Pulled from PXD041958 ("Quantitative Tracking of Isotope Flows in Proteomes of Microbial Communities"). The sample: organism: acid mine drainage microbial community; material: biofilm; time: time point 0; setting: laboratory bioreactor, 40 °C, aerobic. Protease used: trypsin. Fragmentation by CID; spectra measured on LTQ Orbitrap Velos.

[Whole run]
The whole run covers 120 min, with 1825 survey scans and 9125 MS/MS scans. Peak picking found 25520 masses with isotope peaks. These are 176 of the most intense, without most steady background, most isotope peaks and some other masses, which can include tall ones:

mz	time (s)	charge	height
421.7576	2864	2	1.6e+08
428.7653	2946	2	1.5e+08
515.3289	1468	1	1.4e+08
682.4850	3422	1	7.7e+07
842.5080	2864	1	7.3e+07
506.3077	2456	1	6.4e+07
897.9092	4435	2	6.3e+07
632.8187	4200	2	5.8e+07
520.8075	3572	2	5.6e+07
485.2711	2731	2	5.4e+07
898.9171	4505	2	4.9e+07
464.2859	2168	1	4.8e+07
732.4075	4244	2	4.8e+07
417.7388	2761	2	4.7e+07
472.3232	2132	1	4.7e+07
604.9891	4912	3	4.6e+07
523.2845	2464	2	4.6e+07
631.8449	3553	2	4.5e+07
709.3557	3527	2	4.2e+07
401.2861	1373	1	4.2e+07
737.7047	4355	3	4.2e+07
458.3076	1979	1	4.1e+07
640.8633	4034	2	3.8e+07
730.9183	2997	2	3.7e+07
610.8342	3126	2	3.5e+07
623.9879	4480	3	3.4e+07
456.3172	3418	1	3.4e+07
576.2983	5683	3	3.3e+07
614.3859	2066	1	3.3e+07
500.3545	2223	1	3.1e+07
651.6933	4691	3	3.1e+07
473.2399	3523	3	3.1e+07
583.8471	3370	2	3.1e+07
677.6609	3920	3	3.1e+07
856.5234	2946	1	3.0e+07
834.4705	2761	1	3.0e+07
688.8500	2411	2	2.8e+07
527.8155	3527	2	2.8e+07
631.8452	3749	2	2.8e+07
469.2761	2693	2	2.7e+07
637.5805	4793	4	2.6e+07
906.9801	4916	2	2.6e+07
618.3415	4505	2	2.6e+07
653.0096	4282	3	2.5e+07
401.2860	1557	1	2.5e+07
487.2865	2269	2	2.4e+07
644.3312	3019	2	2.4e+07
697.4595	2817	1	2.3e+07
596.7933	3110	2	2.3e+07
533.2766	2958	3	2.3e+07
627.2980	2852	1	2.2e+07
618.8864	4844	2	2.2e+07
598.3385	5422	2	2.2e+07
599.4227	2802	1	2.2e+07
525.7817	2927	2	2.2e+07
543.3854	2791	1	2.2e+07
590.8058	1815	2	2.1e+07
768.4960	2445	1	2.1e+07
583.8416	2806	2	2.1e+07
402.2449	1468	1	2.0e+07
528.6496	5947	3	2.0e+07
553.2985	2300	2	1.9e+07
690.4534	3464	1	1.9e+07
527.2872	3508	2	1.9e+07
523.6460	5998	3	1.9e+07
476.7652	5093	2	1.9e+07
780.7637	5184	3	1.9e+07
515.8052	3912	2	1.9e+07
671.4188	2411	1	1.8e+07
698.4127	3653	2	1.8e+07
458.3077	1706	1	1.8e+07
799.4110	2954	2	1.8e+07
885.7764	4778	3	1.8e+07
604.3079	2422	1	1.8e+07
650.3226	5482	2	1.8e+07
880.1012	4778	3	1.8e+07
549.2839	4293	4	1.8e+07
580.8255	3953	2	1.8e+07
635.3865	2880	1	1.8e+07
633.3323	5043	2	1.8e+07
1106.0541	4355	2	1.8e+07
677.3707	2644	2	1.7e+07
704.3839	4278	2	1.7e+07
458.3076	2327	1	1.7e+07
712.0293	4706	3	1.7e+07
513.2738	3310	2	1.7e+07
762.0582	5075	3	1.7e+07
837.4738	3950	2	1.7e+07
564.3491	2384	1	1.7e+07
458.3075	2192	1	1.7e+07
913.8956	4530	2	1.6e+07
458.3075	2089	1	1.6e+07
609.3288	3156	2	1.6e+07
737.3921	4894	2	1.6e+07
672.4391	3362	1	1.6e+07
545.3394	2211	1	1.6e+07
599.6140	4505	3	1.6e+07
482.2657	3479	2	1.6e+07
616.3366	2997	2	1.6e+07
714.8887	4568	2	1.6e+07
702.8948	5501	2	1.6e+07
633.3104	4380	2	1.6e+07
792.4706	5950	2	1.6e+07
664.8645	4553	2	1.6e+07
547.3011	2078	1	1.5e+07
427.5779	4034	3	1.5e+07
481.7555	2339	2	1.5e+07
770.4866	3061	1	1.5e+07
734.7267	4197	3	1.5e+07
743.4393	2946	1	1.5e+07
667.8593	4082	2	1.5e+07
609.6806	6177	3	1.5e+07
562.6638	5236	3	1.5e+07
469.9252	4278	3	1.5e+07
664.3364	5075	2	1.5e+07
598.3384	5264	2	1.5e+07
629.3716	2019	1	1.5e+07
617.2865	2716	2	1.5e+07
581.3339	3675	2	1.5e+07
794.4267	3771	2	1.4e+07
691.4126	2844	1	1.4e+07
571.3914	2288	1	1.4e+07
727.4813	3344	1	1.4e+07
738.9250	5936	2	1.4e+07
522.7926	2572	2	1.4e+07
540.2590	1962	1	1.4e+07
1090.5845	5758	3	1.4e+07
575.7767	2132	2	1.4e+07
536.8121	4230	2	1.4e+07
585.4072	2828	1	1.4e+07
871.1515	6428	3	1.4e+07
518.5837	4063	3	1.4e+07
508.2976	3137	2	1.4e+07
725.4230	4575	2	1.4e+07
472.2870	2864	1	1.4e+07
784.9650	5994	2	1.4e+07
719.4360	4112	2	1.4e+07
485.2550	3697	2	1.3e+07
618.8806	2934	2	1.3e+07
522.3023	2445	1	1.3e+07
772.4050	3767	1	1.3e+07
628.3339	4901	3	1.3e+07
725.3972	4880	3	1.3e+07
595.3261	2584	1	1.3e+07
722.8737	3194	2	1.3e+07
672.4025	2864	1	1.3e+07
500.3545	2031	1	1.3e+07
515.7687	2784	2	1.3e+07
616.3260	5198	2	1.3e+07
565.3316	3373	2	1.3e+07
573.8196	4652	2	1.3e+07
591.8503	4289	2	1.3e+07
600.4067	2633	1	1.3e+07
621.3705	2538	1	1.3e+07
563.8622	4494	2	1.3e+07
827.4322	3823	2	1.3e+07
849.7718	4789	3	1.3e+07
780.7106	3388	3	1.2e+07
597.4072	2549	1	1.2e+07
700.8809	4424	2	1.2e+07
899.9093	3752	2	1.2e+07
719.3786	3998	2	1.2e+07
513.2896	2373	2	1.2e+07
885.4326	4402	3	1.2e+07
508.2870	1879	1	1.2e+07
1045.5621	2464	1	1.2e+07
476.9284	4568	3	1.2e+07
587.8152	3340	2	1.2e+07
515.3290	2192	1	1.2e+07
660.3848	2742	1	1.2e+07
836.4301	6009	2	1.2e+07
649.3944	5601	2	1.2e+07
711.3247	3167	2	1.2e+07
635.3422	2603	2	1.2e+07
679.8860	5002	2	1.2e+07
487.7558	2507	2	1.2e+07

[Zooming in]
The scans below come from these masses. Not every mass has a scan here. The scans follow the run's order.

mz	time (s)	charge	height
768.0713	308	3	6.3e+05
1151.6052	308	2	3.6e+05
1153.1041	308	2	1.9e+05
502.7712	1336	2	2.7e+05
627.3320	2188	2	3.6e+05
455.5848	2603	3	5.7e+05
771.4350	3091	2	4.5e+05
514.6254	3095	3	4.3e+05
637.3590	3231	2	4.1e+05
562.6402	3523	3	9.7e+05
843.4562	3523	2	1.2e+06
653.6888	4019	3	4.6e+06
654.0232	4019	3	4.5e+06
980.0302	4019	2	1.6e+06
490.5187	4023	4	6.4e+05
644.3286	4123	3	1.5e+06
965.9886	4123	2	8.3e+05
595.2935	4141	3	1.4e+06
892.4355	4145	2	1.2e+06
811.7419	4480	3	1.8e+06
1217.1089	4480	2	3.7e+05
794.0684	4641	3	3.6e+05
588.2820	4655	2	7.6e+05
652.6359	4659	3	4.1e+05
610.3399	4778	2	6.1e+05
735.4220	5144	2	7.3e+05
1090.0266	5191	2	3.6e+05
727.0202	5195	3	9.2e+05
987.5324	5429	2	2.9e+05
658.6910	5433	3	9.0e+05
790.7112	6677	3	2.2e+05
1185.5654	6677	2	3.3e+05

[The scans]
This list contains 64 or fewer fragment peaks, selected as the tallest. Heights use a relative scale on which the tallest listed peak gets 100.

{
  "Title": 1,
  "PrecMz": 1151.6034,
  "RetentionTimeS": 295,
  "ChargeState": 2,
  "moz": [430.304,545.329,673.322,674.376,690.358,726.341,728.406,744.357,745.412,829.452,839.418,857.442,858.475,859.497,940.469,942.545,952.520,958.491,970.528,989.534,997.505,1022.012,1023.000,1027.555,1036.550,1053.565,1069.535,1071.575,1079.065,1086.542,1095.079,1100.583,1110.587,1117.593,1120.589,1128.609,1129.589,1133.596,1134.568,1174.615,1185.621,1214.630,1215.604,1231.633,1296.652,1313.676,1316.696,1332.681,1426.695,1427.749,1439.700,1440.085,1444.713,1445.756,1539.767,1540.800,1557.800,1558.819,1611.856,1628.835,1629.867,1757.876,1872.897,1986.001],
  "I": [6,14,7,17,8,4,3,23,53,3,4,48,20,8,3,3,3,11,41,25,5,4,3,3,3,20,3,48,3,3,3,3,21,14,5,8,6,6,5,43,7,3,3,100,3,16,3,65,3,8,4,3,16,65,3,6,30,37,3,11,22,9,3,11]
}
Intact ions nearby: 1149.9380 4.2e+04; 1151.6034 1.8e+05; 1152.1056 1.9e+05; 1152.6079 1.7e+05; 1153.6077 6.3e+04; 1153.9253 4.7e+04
Identified fragments: 430.304 y4+ | 545.329 y5+ | 673.322 b6+ | 674.376 y6+ | 726.341 b7-H2O+ | 744.357 b7+ | 745.412 y7+ | 829.452 a8+ | 857.442 b8+ | 952.520 b9-H2O+ | 970.528 b9+ | 989.534 y9+ | 1053.565 b10-H2O+ | 1071.575 b10+ | 1110.587 b11-H2O+ | 1117.593 y10+ | 1128.609 b11+ | 1174.615 y11+ | 1185.621 b12+ | 1231.633 y12+ | 1296.652 b13-NH3+ | 1313.676 b13+ | 1332.681 y13+ | 1426.695 b14-H2O+ | 1427.749 y14-H2O+ | 1444.713 b14+ | 1445.756 y14+ | 1557.800 b15+ | 1611.856 y16-H2O+ | 1628.835 b16+ | 1629.867 y16+ | 1757.876 b17+ | 1872.897 b18+ | 1986.001 b19+
Proposed peptide: AMLEDIAILTGGQMIAEDLGLK
How sure: very strong

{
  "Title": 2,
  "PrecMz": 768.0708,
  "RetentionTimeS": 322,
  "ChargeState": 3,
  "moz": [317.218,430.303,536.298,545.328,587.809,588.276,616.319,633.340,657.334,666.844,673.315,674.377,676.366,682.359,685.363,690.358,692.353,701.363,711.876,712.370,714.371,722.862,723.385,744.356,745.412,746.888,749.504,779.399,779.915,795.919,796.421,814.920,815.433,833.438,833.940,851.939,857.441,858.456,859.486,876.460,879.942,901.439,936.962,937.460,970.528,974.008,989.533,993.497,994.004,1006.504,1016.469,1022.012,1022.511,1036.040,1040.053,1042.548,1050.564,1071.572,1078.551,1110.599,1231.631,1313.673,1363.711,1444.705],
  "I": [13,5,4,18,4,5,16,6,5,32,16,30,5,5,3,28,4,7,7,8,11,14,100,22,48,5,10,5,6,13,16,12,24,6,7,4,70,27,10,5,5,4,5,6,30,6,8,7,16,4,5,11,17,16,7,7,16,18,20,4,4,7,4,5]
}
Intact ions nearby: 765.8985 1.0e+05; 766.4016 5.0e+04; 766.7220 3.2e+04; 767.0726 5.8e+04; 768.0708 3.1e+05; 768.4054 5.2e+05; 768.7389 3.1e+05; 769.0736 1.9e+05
Same neutral mass as scan 1, in a different charge state and at about the same time. Shared peaks include scan 1's b10+, b13+, b14+, y4+, y5+, y7+, y9+ and y12+.
Identified fragments: 317.218 y3+ | 430.303 y4+ | 545.328 y5+ | 587.809 y11++ | 616.319 y12++ | 666.844 y13++ | 673.315 b6+ | 723.385 y14++ | 744.356 b7+ | 745.412 y7+ | 857.441 b8+ | 970.528 b9+ | 989.533 y9+ | 1050.564 y20++ | 1071.572 b10+ | 1231.631 y12+ | 1313.673 b13+ | 1444.705 b14+
Proposed peptide: AMLEDIAILTGGQMIAEDLGLK
How sure: very strong

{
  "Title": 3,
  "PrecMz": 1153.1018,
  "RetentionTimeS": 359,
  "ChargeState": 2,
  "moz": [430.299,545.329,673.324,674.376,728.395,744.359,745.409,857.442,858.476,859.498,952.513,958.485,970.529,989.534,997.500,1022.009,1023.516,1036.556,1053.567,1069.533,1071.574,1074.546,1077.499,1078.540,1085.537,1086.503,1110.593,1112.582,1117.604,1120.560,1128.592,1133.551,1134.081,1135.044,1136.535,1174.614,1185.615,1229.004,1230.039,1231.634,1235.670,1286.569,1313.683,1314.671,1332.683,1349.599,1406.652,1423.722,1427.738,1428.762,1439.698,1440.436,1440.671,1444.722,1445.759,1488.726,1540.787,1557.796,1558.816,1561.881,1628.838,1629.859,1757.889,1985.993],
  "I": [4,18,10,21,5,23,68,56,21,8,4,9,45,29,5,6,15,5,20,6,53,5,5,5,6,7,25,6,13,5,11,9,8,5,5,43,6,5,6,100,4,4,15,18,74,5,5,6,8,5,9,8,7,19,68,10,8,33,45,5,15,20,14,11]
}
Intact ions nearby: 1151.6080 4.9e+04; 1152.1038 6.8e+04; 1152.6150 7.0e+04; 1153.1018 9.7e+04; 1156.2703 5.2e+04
Identified fragments: 430.299 y4+ | 545.329 y5+ | 673.324 b6+ | 674.376 y6+ | 744.359 b7+ | 745.409 y7+ | 857.442 b8+ | 952.513 b9-H2O+ | 970.529 b9+ | 989.534 y9+ | 1053.567 b10-H2O+ | 1071.574 b10+ | 1110.593 b11-H2O+ | 1117.604 y10+ | 1128.592 b11+ | 1174.614 y11+ | 1185.615 b12+ | 1231.634 y12+ | 1313.683 b13+ | 1314.671 y13-H2O+ | 1332.683 y13+ | 1427.738 y14-H2O+ | 1444.722 b14+ | 1445.759 y14+ | 1540.787 b15-NH3+ | 1557.796 b15+ | 1628.838 b16+ | 1757.889 b17+ | 1985.993 b19+
Proposed peptide: AMLEDIAILTGGQMIAEDLGLK with an M+3 precursor
How sure: strong

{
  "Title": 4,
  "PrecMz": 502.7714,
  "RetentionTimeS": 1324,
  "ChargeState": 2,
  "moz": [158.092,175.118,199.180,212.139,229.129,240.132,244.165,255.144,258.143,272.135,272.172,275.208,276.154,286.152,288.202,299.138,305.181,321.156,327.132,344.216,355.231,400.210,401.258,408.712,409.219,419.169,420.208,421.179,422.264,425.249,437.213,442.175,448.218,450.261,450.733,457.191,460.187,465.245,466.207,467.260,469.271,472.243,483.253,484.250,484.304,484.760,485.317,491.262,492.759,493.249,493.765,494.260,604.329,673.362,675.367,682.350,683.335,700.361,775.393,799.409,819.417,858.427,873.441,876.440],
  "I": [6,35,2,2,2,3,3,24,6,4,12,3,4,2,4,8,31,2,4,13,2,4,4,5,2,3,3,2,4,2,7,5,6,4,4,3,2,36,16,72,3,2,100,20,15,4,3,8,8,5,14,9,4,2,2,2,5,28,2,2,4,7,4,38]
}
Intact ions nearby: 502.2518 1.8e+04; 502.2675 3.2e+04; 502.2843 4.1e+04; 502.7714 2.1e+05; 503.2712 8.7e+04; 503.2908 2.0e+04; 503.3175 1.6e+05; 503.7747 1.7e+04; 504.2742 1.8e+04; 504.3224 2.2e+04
Identified fragments: 258.143 y5-H2O++ | 305.181 y3+ | 420.208 y4+ | 493.765 parent-H2O++ | 494.260 parent-NH3++ | 604.329 y6+ | 675.367 y7+ | 682.350 b8-H2O+ | 683.335 b8-NH3+ | 700.361 b8+ | 819.417 y9+ | 858.427 b10+ | 876.440 y10+
Proposed peptide: KGGSAALDGTK
How sure: very strong

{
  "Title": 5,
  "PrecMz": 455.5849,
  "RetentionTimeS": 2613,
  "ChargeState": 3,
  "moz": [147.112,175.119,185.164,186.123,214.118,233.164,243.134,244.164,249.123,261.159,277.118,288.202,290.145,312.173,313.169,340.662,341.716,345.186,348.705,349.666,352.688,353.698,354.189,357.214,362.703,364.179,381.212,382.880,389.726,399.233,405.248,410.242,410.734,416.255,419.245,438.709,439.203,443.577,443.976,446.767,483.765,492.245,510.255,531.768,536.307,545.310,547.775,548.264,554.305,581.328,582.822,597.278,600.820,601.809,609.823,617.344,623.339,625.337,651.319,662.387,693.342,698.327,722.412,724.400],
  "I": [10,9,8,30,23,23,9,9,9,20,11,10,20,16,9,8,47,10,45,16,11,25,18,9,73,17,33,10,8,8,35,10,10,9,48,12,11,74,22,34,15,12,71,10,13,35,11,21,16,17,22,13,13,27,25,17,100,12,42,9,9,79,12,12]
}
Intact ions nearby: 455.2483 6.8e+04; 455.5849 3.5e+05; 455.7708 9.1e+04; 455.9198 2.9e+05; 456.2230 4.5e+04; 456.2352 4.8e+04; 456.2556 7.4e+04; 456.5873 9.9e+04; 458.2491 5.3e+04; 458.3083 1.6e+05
Identified fragments: 147.112 y1+ | 312.173 y5++ | 313.169 b5-H2O++ | 362.703 b6-H2O++ | 381.212 y3+ | 419.245 b7-H2O++ | 483.765 b8-H2O++ | 492.245 y4-H2O+ | 510.255 y4+ | 554.305 y9++ | 600.820 b10-H2O++ | 609.823 b10++ | 623.339 y5+ | 722.412 y6+ | 724.400 b6-H2O+
Proposed peptide: EKKQEVIESFK
How sure: strong

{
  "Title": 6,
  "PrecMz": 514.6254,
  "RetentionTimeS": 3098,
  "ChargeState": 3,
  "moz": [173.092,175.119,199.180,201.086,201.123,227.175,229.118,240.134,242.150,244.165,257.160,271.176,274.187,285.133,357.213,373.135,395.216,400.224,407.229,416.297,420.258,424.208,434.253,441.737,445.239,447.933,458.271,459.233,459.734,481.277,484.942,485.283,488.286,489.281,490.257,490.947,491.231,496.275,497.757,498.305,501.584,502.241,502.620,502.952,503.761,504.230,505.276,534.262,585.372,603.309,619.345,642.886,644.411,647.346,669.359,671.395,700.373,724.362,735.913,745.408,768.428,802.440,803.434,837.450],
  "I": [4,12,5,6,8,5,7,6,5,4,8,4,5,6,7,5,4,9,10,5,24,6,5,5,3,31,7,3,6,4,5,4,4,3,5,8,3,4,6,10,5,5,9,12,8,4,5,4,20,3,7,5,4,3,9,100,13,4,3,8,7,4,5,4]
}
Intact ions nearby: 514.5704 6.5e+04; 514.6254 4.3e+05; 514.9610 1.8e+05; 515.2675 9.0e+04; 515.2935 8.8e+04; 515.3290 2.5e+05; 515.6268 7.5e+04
Identified fragments: 173.092 a2+ | 175.119 y1+ | 201.086 b2+ | 373.135 b4+ | 416.297 y3+ | 447.933 y12+++ | 490.947 y13+++ | 585.372 y10++ | 642.886 y11++ | 644.411 y5+ | 671.395 y12++ | 724.362 b7-H2O+ | 735.913 y13++
Proposed peptide: AEGDQKIGVN[+0.9840]IIKR
How sure: strong

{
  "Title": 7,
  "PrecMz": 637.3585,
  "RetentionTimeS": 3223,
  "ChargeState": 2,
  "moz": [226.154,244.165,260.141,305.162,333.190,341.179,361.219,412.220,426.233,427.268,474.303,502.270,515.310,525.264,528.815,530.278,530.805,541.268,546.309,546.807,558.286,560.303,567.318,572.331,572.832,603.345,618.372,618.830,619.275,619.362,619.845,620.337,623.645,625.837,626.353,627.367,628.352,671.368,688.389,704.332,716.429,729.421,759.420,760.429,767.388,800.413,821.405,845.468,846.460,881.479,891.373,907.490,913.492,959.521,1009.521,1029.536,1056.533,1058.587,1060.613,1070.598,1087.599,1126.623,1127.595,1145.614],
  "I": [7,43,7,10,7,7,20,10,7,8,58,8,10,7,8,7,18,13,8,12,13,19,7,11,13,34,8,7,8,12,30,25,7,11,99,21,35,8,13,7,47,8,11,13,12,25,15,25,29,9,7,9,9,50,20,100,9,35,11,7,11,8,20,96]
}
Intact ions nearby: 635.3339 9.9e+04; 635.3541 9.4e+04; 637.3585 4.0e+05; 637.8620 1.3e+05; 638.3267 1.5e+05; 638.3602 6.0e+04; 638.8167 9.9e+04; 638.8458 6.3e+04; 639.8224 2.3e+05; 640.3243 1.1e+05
Identified fragments: 361.219 y3+ | 412.220 b4-NH3+ | 474.303 y4+ | 558.286 b5+ | 603.345 y5+ | 628.352 parent-H2O++ | 671.368 b6+ | 716.429 y6+ | 800.413 b7+ | 845.468 y7+ | 913.492 b8+ | 959.521 y8+ | 1058.587 y9+ | 1127.595 y10-H2O+ | 1145.614 y10+
Proposed peptide: KSVNELELSVR
How sure: very strong

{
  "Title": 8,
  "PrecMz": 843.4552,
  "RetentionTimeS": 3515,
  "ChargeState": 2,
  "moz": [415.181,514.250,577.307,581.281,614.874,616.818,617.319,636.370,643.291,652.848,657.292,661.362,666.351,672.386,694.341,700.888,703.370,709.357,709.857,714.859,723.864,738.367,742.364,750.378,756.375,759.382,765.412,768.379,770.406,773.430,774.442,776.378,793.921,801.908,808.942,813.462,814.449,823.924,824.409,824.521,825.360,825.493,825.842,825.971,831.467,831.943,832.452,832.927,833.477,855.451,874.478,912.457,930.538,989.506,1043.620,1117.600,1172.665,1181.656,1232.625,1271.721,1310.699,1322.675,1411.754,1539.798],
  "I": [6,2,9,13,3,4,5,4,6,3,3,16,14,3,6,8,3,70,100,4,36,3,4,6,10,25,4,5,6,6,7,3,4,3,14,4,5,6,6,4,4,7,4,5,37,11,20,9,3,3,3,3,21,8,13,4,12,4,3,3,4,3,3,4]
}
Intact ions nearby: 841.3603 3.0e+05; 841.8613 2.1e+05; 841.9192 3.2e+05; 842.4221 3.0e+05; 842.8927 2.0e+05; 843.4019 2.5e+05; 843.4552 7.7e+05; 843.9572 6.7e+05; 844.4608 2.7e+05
Identified fragments: 415.181 b4+ | 514.250 b5+ | 636.370 y11++ | 643.291 b6+ | 661.362 y5+ | 700.888 y12++ | 738.367 b7-H2O+ | 756.375 b7+ | 765.412 y13++ | 770.406 b14++ | 774.442 y6+ | 793.921 y14++ | 813.462 y7-H2O+ | 814.449 y7-NH3+ | 831.467 y7+ | 855.451 b8+ | 912.457 b9+ | 930.538 y8+ | 1043.620 y9+ | 1172.665 y10+ | 1181.656 b11+ | 1271.721 y11+ | 1310.699 b12+ | 1411.754 b13+ | 1539.798 b14+
Proposed peptide: VGEEVEIVGIRETQK
How sure: very strong

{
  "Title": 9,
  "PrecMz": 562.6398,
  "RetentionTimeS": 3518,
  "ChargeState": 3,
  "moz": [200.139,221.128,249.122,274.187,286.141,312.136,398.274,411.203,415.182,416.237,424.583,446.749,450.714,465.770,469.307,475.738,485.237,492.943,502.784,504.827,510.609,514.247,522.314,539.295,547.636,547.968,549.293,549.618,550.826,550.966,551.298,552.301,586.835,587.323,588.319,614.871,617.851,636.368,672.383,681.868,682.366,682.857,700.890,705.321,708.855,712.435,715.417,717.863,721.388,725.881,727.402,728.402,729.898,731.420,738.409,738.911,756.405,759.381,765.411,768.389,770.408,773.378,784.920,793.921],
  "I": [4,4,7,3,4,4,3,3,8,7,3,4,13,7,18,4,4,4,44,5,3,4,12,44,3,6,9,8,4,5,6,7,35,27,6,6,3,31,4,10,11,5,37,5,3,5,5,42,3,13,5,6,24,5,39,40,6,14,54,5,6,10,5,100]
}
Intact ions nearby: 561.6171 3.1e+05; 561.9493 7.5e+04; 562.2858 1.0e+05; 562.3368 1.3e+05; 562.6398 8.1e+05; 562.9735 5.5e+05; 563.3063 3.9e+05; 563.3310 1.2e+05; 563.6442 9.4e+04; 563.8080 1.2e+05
Same neutral mass as scan 8, in a different charge state and at about the same time. The peaks in common include scan 8's b4+, b5+, b14++, y11++, y12++, y13++ and y14++.
Identified fragments: 286.141 b3+ | 415.182 b4+ | 416.237 y7++ | 465.770 y8++ | 510.609 y13+++ | 514.247 b5+ | 522.314 y9++ | 586.835 y10++ | 636.368 y11++ | 700.890 y12++ | 756.405 y13-H2O++ | 765.411 y13++ | 770.408 b14++ | 784.920 y14-H2O++ | 793.921 y14++
Proposed peptide: VGEEVEIVGIRETQK
How sure: very strong

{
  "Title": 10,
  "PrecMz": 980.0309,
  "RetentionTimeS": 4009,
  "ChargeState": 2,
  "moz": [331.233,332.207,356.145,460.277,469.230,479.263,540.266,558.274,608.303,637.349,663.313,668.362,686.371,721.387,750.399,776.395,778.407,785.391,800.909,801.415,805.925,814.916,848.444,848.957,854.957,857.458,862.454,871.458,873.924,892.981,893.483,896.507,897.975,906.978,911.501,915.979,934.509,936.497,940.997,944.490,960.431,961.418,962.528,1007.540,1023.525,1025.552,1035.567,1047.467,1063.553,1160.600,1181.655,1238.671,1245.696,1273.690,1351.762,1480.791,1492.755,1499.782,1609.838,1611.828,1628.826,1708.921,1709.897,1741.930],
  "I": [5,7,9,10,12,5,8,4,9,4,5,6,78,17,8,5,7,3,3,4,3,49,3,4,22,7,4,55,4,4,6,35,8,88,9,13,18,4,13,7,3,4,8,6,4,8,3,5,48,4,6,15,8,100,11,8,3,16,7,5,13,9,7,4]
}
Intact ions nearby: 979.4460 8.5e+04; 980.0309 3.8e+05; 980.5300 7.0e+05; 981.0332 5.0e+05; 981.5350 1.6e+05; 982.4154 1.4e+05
Identified fragments: 331.233 y3+ | 332.207 b3-H2O+ | 356.145 int PEE | 460.277 y4+ | 469.230 int LPEE | 479.263 b4+ | 540.266 int PEELA | 608.303 b5+ | 637.349 b11++ | 668.362 y6-H2O+ | 686.371 y6+ | 721.387 b6+ | 750.399 b13++ | 778.407 b7+ | 814.916 b14++ | 854.957 y15++ | 862.454 b15-H2O++ | 871.458 b15++ | 896.507 y8+ | 897.975 b16-H2O++ | 906.978 b16++ | 911.501 y16++ | 934.509 b8+ | 1007.540 y9-H2O+ | 1025.552 y9+ | 1063.553 b9+ | 1160.600 b10+ | 1181.655 y10+ | 1238.671 y11+ | 1245.696 a11+ | 1273.690 b11+ | 1351.762 y12+ | 1480.791 y13+ | 1499.782 b13+ | 1609.838 y14+ | 1628.826 b14+ | 1708.921 y15+
Proposed peptide: HLVQ[+0.9840]ELGREPLPEELAK
How sure: very strong

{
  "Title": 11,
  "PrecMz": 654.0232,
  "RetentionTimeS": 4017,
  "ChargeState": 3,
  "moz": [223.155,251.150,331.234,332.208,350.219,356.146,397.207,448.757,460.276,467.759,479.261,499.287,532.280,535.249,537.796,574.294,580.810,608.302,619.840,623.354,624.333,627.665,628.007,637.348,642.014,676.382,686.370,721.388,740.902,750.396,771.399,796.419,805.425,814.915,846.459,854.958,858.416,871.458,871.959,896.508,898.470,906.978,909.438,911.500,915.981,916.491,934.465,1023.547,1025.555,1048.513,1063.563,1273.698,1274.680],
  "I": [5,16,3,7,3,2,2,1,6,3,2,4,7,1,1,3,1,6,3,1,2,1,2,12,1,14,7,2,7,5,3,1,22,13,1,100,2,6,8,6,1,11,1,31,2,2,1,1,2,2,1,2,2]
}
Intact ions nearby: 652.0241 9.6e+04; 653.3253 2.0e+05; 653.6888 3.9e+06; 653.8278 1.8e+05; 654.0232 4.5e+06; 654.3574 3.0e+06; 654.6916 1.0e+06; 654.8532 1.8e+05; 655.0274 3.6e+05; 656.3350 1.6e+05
Identified fragments: 223.155 a2+ | 251.150 b2+ | 331.234 y3+ | 332.208 b3-H2O+ | 350.219 b3+ | 356.146 int PEE | 448.757 y8++ | 460.276 y4+ | 467.759 b8++ | 479.261 b4+ | 532.280 b9++ | 580.810 b10++ | 608.302 b5+ | 619.840 y11++ | 637.348 b11++ | 676.382 y12++ | 686.370 y6+ | 721.388 b6+ | 740.902 y13++ | 750.396 b13++ | 796.419 y14-H2O++ | 805.425 y14++ | 814.915 b14++ | 854.958 y15++ | 871.458 b15++ | 871.959 b15++ isotope | 896.508 y8+ | 898.470 b16-NH3++ | 906.978 b16++ | 911.500 y16++ | 916.491 b8-H2O+ | 1025.555 y9+ | 1273.698 b11+
Proposed peptide: HLVQ[+0.9840]ELGREPLPEELAK with an M+1 precursor
How sure: strong

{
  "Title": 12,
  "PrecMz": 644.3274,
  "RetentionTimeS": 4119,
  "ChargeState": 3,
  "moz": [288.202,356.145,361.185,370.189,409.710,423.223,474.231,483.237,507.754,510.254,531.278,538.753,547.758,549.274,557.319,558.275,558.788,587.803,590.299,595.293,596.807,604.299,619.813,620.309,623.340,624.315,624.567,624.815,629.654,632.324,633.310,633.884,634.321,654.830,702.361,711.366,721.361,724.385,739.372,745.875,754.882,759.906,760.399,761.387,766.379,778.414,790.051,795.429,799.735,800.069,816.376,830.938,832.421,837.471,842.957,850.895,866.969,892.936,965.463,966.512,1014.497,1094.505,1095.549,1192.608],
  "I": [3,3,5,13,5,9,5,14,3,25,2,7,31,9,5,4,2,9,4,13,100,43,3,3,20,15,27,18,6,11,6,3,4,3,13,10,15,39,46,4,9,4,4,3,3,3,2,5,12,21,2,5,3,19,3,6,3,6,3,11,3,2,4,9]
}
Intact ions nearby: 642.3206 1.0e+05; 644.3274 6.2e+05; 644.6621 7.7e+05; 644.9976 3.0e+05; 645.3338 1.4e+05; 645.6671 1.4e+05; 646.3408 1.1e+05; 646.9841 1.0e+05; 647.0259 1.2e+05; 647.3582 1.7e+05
Identified fragments: 356.145 int PEE | 361.185 b7-H2O++ | 370.189 b7++ | 409.710 b8-H2O++ | 423.223 y3+ | 474.231 b9-H2O++ | 483.237 b9++ | 510.254 y4+ | 538.753 b10-H2O++ | 547.758 b10++ | 587.803 y10-H2O++ | 595.293 b11-H2O++ | 596.807 y10++ | 604.299 b11++ | 620.309 b6-H2O+ | 623.340 y5+ | 654.830 b12++ | 702.361 b13-H2O++ | 711.366 b13++ | 721.361 b7-H2O+ | 724.385 y6+ | 739.372 b7+ | 745.875 b14-H2O++ | 754.882 b14++ | 837.471 y7+ | 892.936 b16++ | 965.463 b9+ | 966.512 y8+ | 1094.505 b10+ | 1095.549 y9+ | 1192.608 y10+
Proposed peptide: PRTGPETPEEITISFEK
How sure: very strong

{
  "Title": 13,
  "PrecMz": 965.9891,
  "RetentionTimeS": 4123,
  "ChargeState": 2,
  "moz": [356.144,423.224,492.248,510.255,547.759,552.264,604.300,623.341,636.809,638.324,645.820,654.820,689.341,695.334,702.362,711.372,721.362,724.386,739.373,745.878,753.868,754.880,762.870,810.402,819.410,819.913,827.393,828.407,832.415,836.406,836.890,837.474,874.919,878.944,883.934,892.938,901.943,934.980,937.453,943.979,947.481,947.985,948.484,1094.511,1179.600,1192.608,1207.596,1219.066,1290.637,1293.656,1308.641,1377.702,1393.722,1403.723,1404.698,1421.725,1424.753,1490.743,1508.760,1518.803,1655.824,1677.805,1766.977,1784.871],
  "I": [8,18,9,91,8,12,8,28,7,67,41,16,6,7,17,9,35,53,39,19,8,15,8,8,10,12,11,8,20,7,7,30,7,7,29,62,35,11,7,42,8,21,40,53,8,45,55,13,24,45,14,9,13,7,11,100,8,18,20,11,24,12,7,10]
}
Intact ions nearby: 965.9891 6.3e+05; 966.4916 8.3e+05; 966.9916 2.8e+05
The same neutral mass as scan 12, at another charge and at about the same time. The peaks in common include that scan's b14++, b16++, y3+, y4+, y5+, y6+, y7+ and y10+.
Identified fragments: 356.144 int PEE | 423.224 y3+ | 492.248 y4-H2O+ | 510.255 y4+ | 547.759 b10++ | 604.300 b11++ | 623.341 y5+ | 638.324 b6+ | 645.820 b12-H2O++ | 654.820 b12++ | 702.362 b13-H2O++ | 711.372 b13++ | 721.362 b7-H2O+ | 724.386 y6+ | 739.373 b7+ | 745.878 b14-H2O++ | 754.880 b14++ | 837.474 y7+ | 883.934 b16-H2O++ | 892.938 b16++ | 1094.511 b10+ | 1179.600 a11+ | 1192.608 y10+ | 1207.596 b11+ | 1290.637 b12-H2O+ | 1293.656 y11+ | 1308.641 b12+ | 1393.722 a13+ | 1403.723 b13-H2O+ | 1404.698 b13-NH3+ | 1421.725 b13+ | 1490.743 b14-H2O+ | 1508.760 b14+ | 1655.824 b15+ | 1784.871 b16+
Proposed peptide: PRTGPETPEEITISFEK
How sure: very strong

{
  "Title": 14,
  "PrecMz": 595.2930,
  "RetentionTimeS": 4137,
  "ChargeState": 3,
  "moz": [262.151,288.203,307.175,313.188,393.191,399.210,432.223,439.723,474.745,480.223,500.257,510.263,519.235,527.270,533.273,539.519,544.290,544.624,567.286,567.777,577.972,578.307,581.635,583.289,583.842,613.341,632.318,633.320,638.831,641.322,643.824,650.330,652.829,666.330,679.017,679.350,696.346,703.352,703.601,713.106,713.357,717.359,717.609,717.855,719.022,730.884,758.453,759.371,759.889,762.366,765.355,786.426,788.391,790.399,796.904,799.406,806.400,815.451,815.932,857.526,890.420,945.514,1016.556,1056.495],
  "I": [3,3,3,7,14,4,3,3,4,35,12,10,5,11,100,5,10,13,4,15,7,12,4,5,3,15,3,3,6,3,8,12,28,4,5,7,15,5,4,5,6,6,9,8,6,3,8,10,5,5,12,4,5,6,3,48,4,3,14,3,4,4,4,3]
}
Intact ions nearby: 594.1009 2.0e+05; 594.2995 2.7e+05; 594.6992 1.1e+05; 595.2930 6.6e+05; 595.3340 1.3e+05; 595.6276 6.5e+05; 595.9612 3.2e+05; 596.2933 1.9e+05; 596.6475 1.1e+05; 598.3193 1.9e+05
Identified fragments: 262.151 y2+ | 313.188 int PSK | 393.191 y3+ | 439.723 y8++ | 480.223 y4+ | 510.263 b9++ | 533.273 y14+++ | 567.777 b10++ | 632.318 y6-H2O+ | 643.824 b12-H2O++ | 650.330 y6+ | 652.829 b12++ | 696.346 b13++ | 759.371 b7+ | 765.355 y7+ | 790.399 y14-H2O++ | 799.406 y14++
Proposed peptide: GEPSKPYFIDGISMSR
How sure: very strong

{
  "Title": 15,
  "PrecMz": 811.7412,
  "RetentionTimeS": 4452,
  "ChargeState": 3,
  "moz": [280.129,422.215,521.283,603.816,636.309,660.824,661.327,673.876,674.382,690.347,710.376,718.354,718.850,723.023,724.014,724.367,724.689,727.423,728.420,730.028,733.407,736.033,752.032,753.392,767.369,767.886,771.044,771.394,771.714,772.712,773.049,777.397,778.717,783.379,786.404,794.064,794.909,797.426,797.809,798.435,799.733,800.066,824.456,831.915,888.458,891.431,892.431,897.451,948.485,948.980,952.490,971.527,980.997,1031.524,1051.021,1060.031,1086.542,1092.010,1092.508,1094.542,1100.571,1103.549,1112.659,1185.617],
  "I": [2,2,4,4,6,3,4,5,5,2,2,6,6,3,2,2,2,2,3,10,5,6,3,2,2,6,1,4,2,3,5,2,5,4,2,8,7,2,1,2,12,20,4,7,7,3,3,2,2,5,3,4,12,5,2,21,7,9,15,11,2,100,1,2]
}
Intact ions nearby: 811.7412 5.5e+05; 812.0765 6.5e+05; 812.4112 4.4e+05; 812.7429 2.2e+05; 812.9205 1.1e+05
Identified fragments: 603.816 y9++ | 661.327 y10++ | 718.354 y11++ | 718.850 y11++ isotope | 736.033 y19+++ | 753.392 b8-H2O+ | 767.886 y12++ | 771.394 b8+ | 778.717 y20+++ | 797.426 b15++ | 831.915 y13++ | 888.458 y14++ | 952.490 y15++ | 980.997 y16++ | 1031.524 y17++ | 1051.021 y18-H2O++ | 1060.031 y18++ | 1103.549 y19++
Proposed peptide: VQSGTGQIQVNDRPLEEYFPR
How sure: very strong

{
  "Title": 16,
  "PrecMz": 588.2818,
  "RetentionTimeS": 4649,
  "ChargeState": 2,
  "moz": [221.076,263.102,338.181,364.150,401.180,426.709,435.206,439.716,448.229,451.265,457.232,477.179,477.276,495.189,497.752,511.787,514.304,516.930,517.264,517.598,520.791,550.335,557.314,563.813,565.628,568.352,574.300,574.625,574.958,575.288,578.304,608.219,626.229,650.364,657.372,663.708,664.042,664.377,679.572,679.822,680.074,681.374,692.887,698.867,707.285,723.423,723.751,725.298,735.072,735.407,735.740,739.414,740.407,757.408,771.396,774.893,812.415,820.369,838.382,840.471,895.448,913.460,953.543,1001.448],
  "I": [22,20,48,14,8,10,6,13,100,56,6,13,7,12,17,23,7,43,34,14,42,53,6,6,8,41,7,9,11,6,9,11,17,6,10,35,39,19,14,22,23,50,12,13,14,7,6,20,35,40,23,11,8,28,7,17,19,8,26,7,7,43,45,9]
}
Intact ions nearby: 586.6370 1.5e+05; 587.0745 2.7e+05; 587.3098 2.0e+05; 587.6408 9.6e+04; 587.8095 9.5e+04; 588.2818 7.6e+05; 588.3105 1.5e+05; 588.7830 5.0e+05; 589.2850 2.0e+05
Identified fragments: 263.102 b2+ | 338.181 y2+ | 364.150 b3+ | 448.229 y7-H2O++ | 451.265 y3+ | 457.232 y7++ | 477.179 b4-H2O+ | 495.189 b4+ | 550.335 y4+ | 608.219 b5-H2O+ | 626.229 b5+ | 681.374 y5+ | 707.285 b6-H2O+ | 725.298 b6+ | 812.415 y6+ | 820.369 b7-H2O+ | 838.382 b7+ | 895.448 y7-H2O+ | 913.460 y7+ | 1001.448 b8+
Proposed peptide: FDTMMVLYR
How sure: very strong

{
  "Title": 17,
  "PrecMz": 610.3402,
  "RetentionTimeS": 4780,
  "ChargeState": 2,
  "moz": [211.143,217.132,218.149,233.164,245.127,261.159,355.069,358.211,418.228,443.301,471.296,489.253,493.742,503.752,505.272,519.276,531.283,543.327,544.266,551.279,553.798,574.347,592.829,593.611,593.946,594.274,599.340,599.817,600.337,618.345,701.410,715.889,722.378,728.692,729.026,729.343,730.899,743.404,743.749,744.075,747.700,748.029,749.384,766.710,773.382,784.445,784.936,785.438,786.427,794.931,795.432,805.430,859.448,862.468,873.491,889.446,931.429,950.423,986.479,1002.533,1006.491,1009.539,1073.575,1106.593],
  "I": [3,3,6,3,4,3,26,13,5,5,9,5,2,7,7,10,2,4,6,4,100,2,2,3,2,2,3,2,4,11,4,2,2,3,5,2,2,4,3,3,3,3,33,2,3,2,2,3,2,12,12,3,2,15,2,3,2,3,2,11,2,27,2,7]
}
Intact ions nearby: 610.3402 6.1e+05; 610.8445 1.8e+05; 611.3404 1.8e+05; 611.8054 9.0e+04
Identified fragments: 211.143 b2+ | 217.132 int PF-CO | 218.149 y2+ | 233.164 int FL-CO | 245.127 int PF | 261.159 int FL | 358.211 b3+ | 418.228 y4+ | 443.301 a4+ | 471.296 b4+ | 489.253 int PFLM | 505.272 y9++ | 519.276 y5+ | 553.798 y10++ | 600.337 y6-H2O+ | 618.345 y6+ | 701.410 b6+ | 749.384 y7+ | 784.445 b7-H2O+ | 862.468 y8+ | 873.491 b8+ | 1002.533 b9+ | 1009.539 y9+ | 1073.575 b10+ | 1106.593 y10+
Proposed peptide: IPFLMVTAEAK
How sure: weak
Next best: LPFLMVTAEAK [weak]
The I/L forms fit the peaks equally well.

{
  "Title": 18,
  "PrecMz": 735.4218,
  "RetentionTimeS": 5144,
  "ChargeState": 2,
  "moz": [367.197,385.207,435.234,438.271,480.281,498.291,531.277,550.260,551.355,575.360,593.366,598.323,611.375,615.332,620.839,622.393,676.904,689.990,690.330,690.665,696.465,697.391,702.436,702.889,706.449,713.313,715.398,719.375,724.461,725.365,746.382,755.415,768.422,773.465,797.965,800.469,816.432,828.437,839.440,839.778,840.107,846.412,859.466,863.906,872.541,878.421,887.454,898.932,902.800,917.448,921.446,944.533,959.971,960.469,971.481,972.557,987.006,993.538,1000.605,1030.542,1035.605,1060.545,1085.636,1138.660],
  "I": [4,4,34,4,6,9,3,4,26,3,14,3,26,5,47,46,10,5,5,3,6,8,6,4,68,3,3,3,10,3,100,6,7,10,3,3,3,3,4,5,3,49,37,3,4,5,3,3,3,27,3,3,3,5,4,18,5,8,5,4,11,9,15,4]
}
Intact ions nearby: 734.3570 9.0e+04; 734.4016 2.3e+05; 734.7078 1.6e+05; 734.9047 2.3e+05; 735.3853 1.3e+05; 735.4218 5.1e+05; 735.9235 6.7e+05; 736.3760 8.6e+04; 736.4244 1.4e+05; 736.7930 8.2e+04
Identified fragments: 367.197 b4-H2O+ | 385.207 b4+ | 435.234 y3+ | 480.281 b5-H2O+ | 498.291 b5+ | 550.260 y4+ | 593.366 b6-H2O+ | 611.375 b6+ | 696.465 a7+ | 706.449 b7-H2O+ | 724.461 b7+ | 746.382 y6+ | 859.466 y7+ | 972.557 y8+ | 1035.605 b10+ | 1085.636 y9+
Proposed peptide: TPSVLLLPVDPYR
How sure: very strong

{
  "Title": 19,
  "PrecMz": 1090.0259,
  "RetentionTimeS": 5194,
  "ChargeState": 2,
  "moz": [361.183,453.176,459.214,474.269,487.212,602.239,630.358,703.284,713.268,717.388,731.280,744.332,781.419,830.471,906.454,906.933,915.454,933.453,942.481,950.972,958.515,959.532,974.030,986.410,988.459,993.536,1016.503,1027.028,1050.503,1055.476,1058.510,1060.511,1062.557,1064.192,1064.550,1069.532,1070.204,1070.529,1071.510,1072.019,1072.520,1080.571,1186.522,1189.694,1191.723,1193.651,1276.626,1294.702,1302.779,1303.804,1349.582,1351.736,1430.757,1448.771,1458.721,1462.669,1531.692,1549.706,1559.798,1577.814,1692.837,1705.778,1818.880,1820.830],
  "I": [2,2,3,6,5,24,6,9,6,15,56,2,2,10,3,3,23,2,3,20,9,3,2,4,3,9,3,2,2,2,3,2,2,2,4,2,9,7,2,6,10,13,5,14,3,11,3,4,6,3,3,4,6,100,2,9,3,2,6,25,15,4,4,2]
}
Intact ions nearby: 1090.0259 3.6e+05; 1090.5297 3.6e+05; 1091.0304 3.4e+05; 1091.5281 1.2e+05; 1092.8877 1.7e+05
Identified fragments: 361.183 y3+ | 453.176 int AHDQ[+0.9840] | 474.269 y4+ | 487.212 b4+ | 602.239 b5+ | 630.358 y6+ | 703.284 a6+ | 713.268 b6-H2O+ | 717.388 y7+ | 731.280 b6+ | 830.471 y8+ | 906.454 y17-H2O++ | 906.933 y17-NH3++ | 915.454 y17++ | 950.972 y18++ | 986.410 b9+ | 993.536 y9+ | 1016.503 y19++ | 1062.557 y10-H2O+ | 1080.571 y10+ | 1186.522 b11+ | 1193.651 y11+ | 1294.702 y12+ | 1349.582 b12+ | 1351.736 y13+ | 1430.757 y14-H2O+ | 1448.771 y14+ | 1462.669 b13+ | 1531.692 b14-H2O+ | 1549.706 b14+ | 1559.798 y15-H2O+ | 1577.814 y15+ | 1692.837 y16+ | 1705.778 b16+ | 1818.880 b17+
Proposed peptide: FMAHDQ[+0.9840]PGTLSYLSGVLGER
How sure: very strong

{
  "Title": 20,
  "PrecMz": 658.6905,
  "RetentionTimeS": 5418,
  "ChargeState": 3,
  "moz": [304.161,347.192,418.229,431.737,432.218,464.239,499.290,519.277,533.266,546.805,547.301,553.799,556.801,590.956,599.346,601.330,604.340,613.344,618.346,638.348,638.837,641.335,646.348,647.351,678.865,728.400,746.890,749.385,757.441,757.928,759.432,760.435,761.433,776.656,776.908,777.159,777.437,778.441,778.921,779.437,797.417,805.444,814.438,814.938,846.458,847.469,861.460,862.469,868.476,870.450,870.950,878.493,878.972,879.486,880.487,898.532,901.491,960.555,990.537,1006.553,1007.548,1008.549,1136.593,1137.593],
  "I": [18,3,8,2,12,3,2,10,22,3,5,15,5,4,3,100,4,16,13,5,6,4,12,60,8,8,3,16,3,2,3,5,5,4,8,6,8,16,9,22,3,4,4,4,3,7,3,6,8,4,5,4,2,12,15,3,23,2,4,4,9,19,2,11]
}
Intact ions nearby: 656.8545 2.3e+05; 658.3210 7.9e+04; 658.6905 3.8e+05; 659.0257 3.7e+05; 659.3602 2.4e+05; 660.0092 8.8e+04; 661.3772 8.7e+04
Identified fragments: 347.192 y3+ | 418.229 y4+ | 431.737 y8++ | 519.277 y5+ | 553.799 y10++ | 556.801 b10++ | 601.330 y16+++ | 604.340 b11-H2O++ | 613.344 b11++ | 618.346 y6+ | 678.865 b12++ | 728.400 b13++ | 749.385 y7+ | 778.921 b14++ | 779.437 y14-H2O++ | 814.438 b15++ | 814.938 b15++ isotope | 862.469 y8+ | 868.476 b8+ | 870.450 b16-NH3++ | 870.950 b16-NH3++ isotope | 901.491 y16++
Proposed peptide: ATPQ[+0.9840]IKDIPFLMVTAEAK
How sure: strong

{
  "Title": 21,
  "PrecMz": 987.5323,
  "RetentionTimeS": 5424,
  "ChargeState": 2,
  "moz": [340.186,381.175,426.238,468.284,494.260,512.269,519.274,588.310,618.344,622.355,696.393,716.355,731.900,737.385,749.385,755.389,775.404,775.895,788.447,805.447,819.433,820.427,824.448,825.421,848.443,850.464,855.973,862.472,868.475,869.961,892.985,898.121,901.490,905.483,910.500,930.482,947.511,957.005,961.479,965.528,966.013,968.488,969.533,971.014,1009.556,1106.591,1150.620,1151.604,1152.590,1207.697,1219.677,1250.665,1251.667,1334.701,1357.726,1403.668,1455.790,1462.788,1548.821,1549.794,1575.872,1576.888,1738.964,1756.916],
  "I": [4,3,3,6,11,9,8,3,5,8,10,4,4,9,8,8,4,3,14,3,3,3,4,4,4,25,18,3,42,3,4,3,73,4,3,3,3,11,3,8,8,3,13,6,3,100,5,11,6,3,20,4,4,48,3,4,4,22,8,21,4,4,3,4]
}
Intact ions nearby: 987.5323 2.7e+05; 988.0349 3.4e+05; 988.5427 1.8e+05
Same neutral mass as scan 20, at another charge and at about the same time. Recurring here: scan 20's b8+, y5+, y6+, y7+, y8+ and y16++.
Identified fragments: 340.186 int PQ[+0.9840]I | 381.175 b4-H2O+ | 468.284 int PQ[+0.9840]IK | 494.260 b5-H2O+ | 512.269 b5+ | 519.274 y5+ | 618.344 y6+ | 622.355 b6-H2O+ | 696.393 int PQ[+0.9840]IKDI | 731.900 y13++ | 737.385 b7-H2O+ | 749.385 y7+ | 755.389 b7+ | 788.447 y14++ | 850.464 b8-H2O+ | 862.472 y8+ | 868.475 b8+ | 869.961 b16-H2O++ | 892.985 y16-NH3++ | 901.490 y16++ | 905.483 b17-H2O++ | 947.511 b9-H2O+ | 965.528 b9+ | 1106.591 y10+ | 1219.677 y11+ | 1334.701 y12+ | 1455.790 b13+ | 1462.788 y13+ | 1575.872 y14+ | 1576.888 y14+ isotope | 1756.916 b16+
Proposed peptide: ATPQ[+0.9840]IKDIPFLMVTAEAK
How sure: very strong

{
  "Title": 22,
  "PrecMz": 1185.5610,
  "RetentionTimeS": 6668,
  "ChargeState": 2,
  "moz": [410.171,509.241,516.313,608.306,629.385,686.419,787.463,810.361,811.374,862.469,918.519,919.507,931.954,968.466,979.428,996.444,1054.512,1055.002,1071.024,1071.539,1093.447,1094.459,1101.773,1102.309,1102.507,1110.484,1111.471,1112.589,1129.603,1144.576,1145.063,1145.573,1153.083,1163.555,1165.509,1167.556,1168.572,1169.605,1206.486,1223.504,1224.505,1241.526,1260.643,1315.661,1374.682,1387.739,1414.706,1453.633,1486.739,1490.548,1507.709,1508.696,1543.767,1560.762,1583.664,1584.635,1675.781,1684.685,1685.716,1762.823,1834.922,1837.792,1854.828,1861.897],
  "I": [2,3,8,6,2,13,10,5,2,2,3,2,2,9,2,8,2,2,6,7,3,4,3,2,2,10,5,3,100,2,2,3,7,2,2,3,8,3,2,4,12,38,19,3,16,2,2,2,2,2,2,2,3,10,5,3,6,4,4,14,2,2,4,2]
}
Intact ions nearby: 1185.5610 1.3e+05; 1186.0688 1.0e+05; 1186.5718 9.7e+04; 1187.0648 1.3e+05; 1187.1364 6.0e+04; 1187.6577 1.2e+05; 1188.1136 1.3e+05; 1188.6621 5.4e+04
Identified fragments: 410.171 b3+ | 509.241 b4+ | 516.313 y4+ | 608.306 b5+ | 686.419 y6+ | 787.463 y7+ | 810.361 b7+ | 996.444 b8+ | 1054.512 y18++ | 1093.447 b9-NH3+ | 1094.459 b9-NH3+ isotope | 1110.484 b9+ | 1112.589 y10-NH3+ | 1129.603 y10+ | 1223.504 b10-H2O+ | 1224.505 b10-NH3+ | 1241.526 b10+ | 1260.643 y11+ | 1374.682 y12+ | 1560.762 y13+ | 1583.664 b13+ | 1675.781 y14+ | 1762.823 y15+ | 1837.792 b16-NH3+ | 1854.828 b16+ | 1861.897 y16+
Proposed peptide: FDFVVSDWNMPNMTGIDLLR
How sure: very strong

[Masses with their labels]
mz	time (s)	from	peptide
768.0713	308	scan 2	AMLEDIAILTGGQMIAEDLGLK
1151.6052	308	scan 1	AMLEDIAILTGGQMIAEDLGLK
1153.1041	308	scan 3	AMLEDIAILTGGQMIAEDLGLK with an M+3 precursor
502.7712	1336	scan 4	KGGSAALDGTK
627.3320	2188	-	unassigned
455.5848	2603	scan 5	EKKQEVIESFK
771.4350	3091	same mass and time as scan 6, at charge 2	AEGDQKIGVN[+0.9840]IIKR
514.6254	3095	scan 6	AEGDQKIGVN[+0.9840]IIKR
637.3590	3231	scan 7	KSVNELELSVR
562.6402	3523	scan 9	VGEEVEIVGIRETQK
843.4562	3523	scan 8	VGEEVEIVGIRETQK
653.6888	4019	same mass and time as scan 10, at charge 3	HLVQ[+0.9840]ELGREPLPEELAK
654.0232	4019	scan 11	HLVQ[+0.9840]ELGREPLPEELAK with an M+1 precursor
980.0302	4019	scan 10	HLVQ[+0.9840]ELGREPLPEELAK
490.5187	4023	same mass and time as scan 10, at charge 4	HLVQ[+0.9840]ELGREPLPEELAK
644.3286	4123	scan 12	PRTGPETPEEITISFEK
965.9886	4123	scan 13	PRTGPETPEEITISFEK
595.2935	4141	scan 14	GEPSKPYFIDGISMSR
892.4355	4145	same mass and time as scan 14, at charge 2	GEPSKPYFIDGISMSR
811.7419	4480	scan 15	VQSGTGQIQVNDRPLEEYFPR
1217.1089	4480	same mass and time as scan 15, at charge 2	VQSGTGQIQVNDRPLEEYFPR
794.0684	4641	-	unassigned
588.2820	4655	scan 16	FDTMMVLYR
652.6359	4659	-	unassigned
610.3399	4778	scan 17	IPFLMVTAEAK (I or L uncertain)
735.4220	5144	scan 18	TPSVLLLPVDPYR
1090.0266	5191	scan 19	FMAHDQ[+0.9840]PGTLSYLSGVLGER
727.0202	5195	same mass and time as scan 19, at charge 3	FMAHDQ[+0.9840]PGTLSYLSGVLGER
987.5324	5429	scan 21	ATPQ[+0.9840]IKDIPFLMVTAEAK
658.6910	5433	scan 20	ATPQ[+0.9840]IKDIPFLMVTAEAK
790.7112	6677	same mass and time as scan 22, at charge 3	FDFVVSDWNMPNMTGIDLLR
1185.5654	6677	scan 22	FDFVVSDWNMPNMTGIDLLR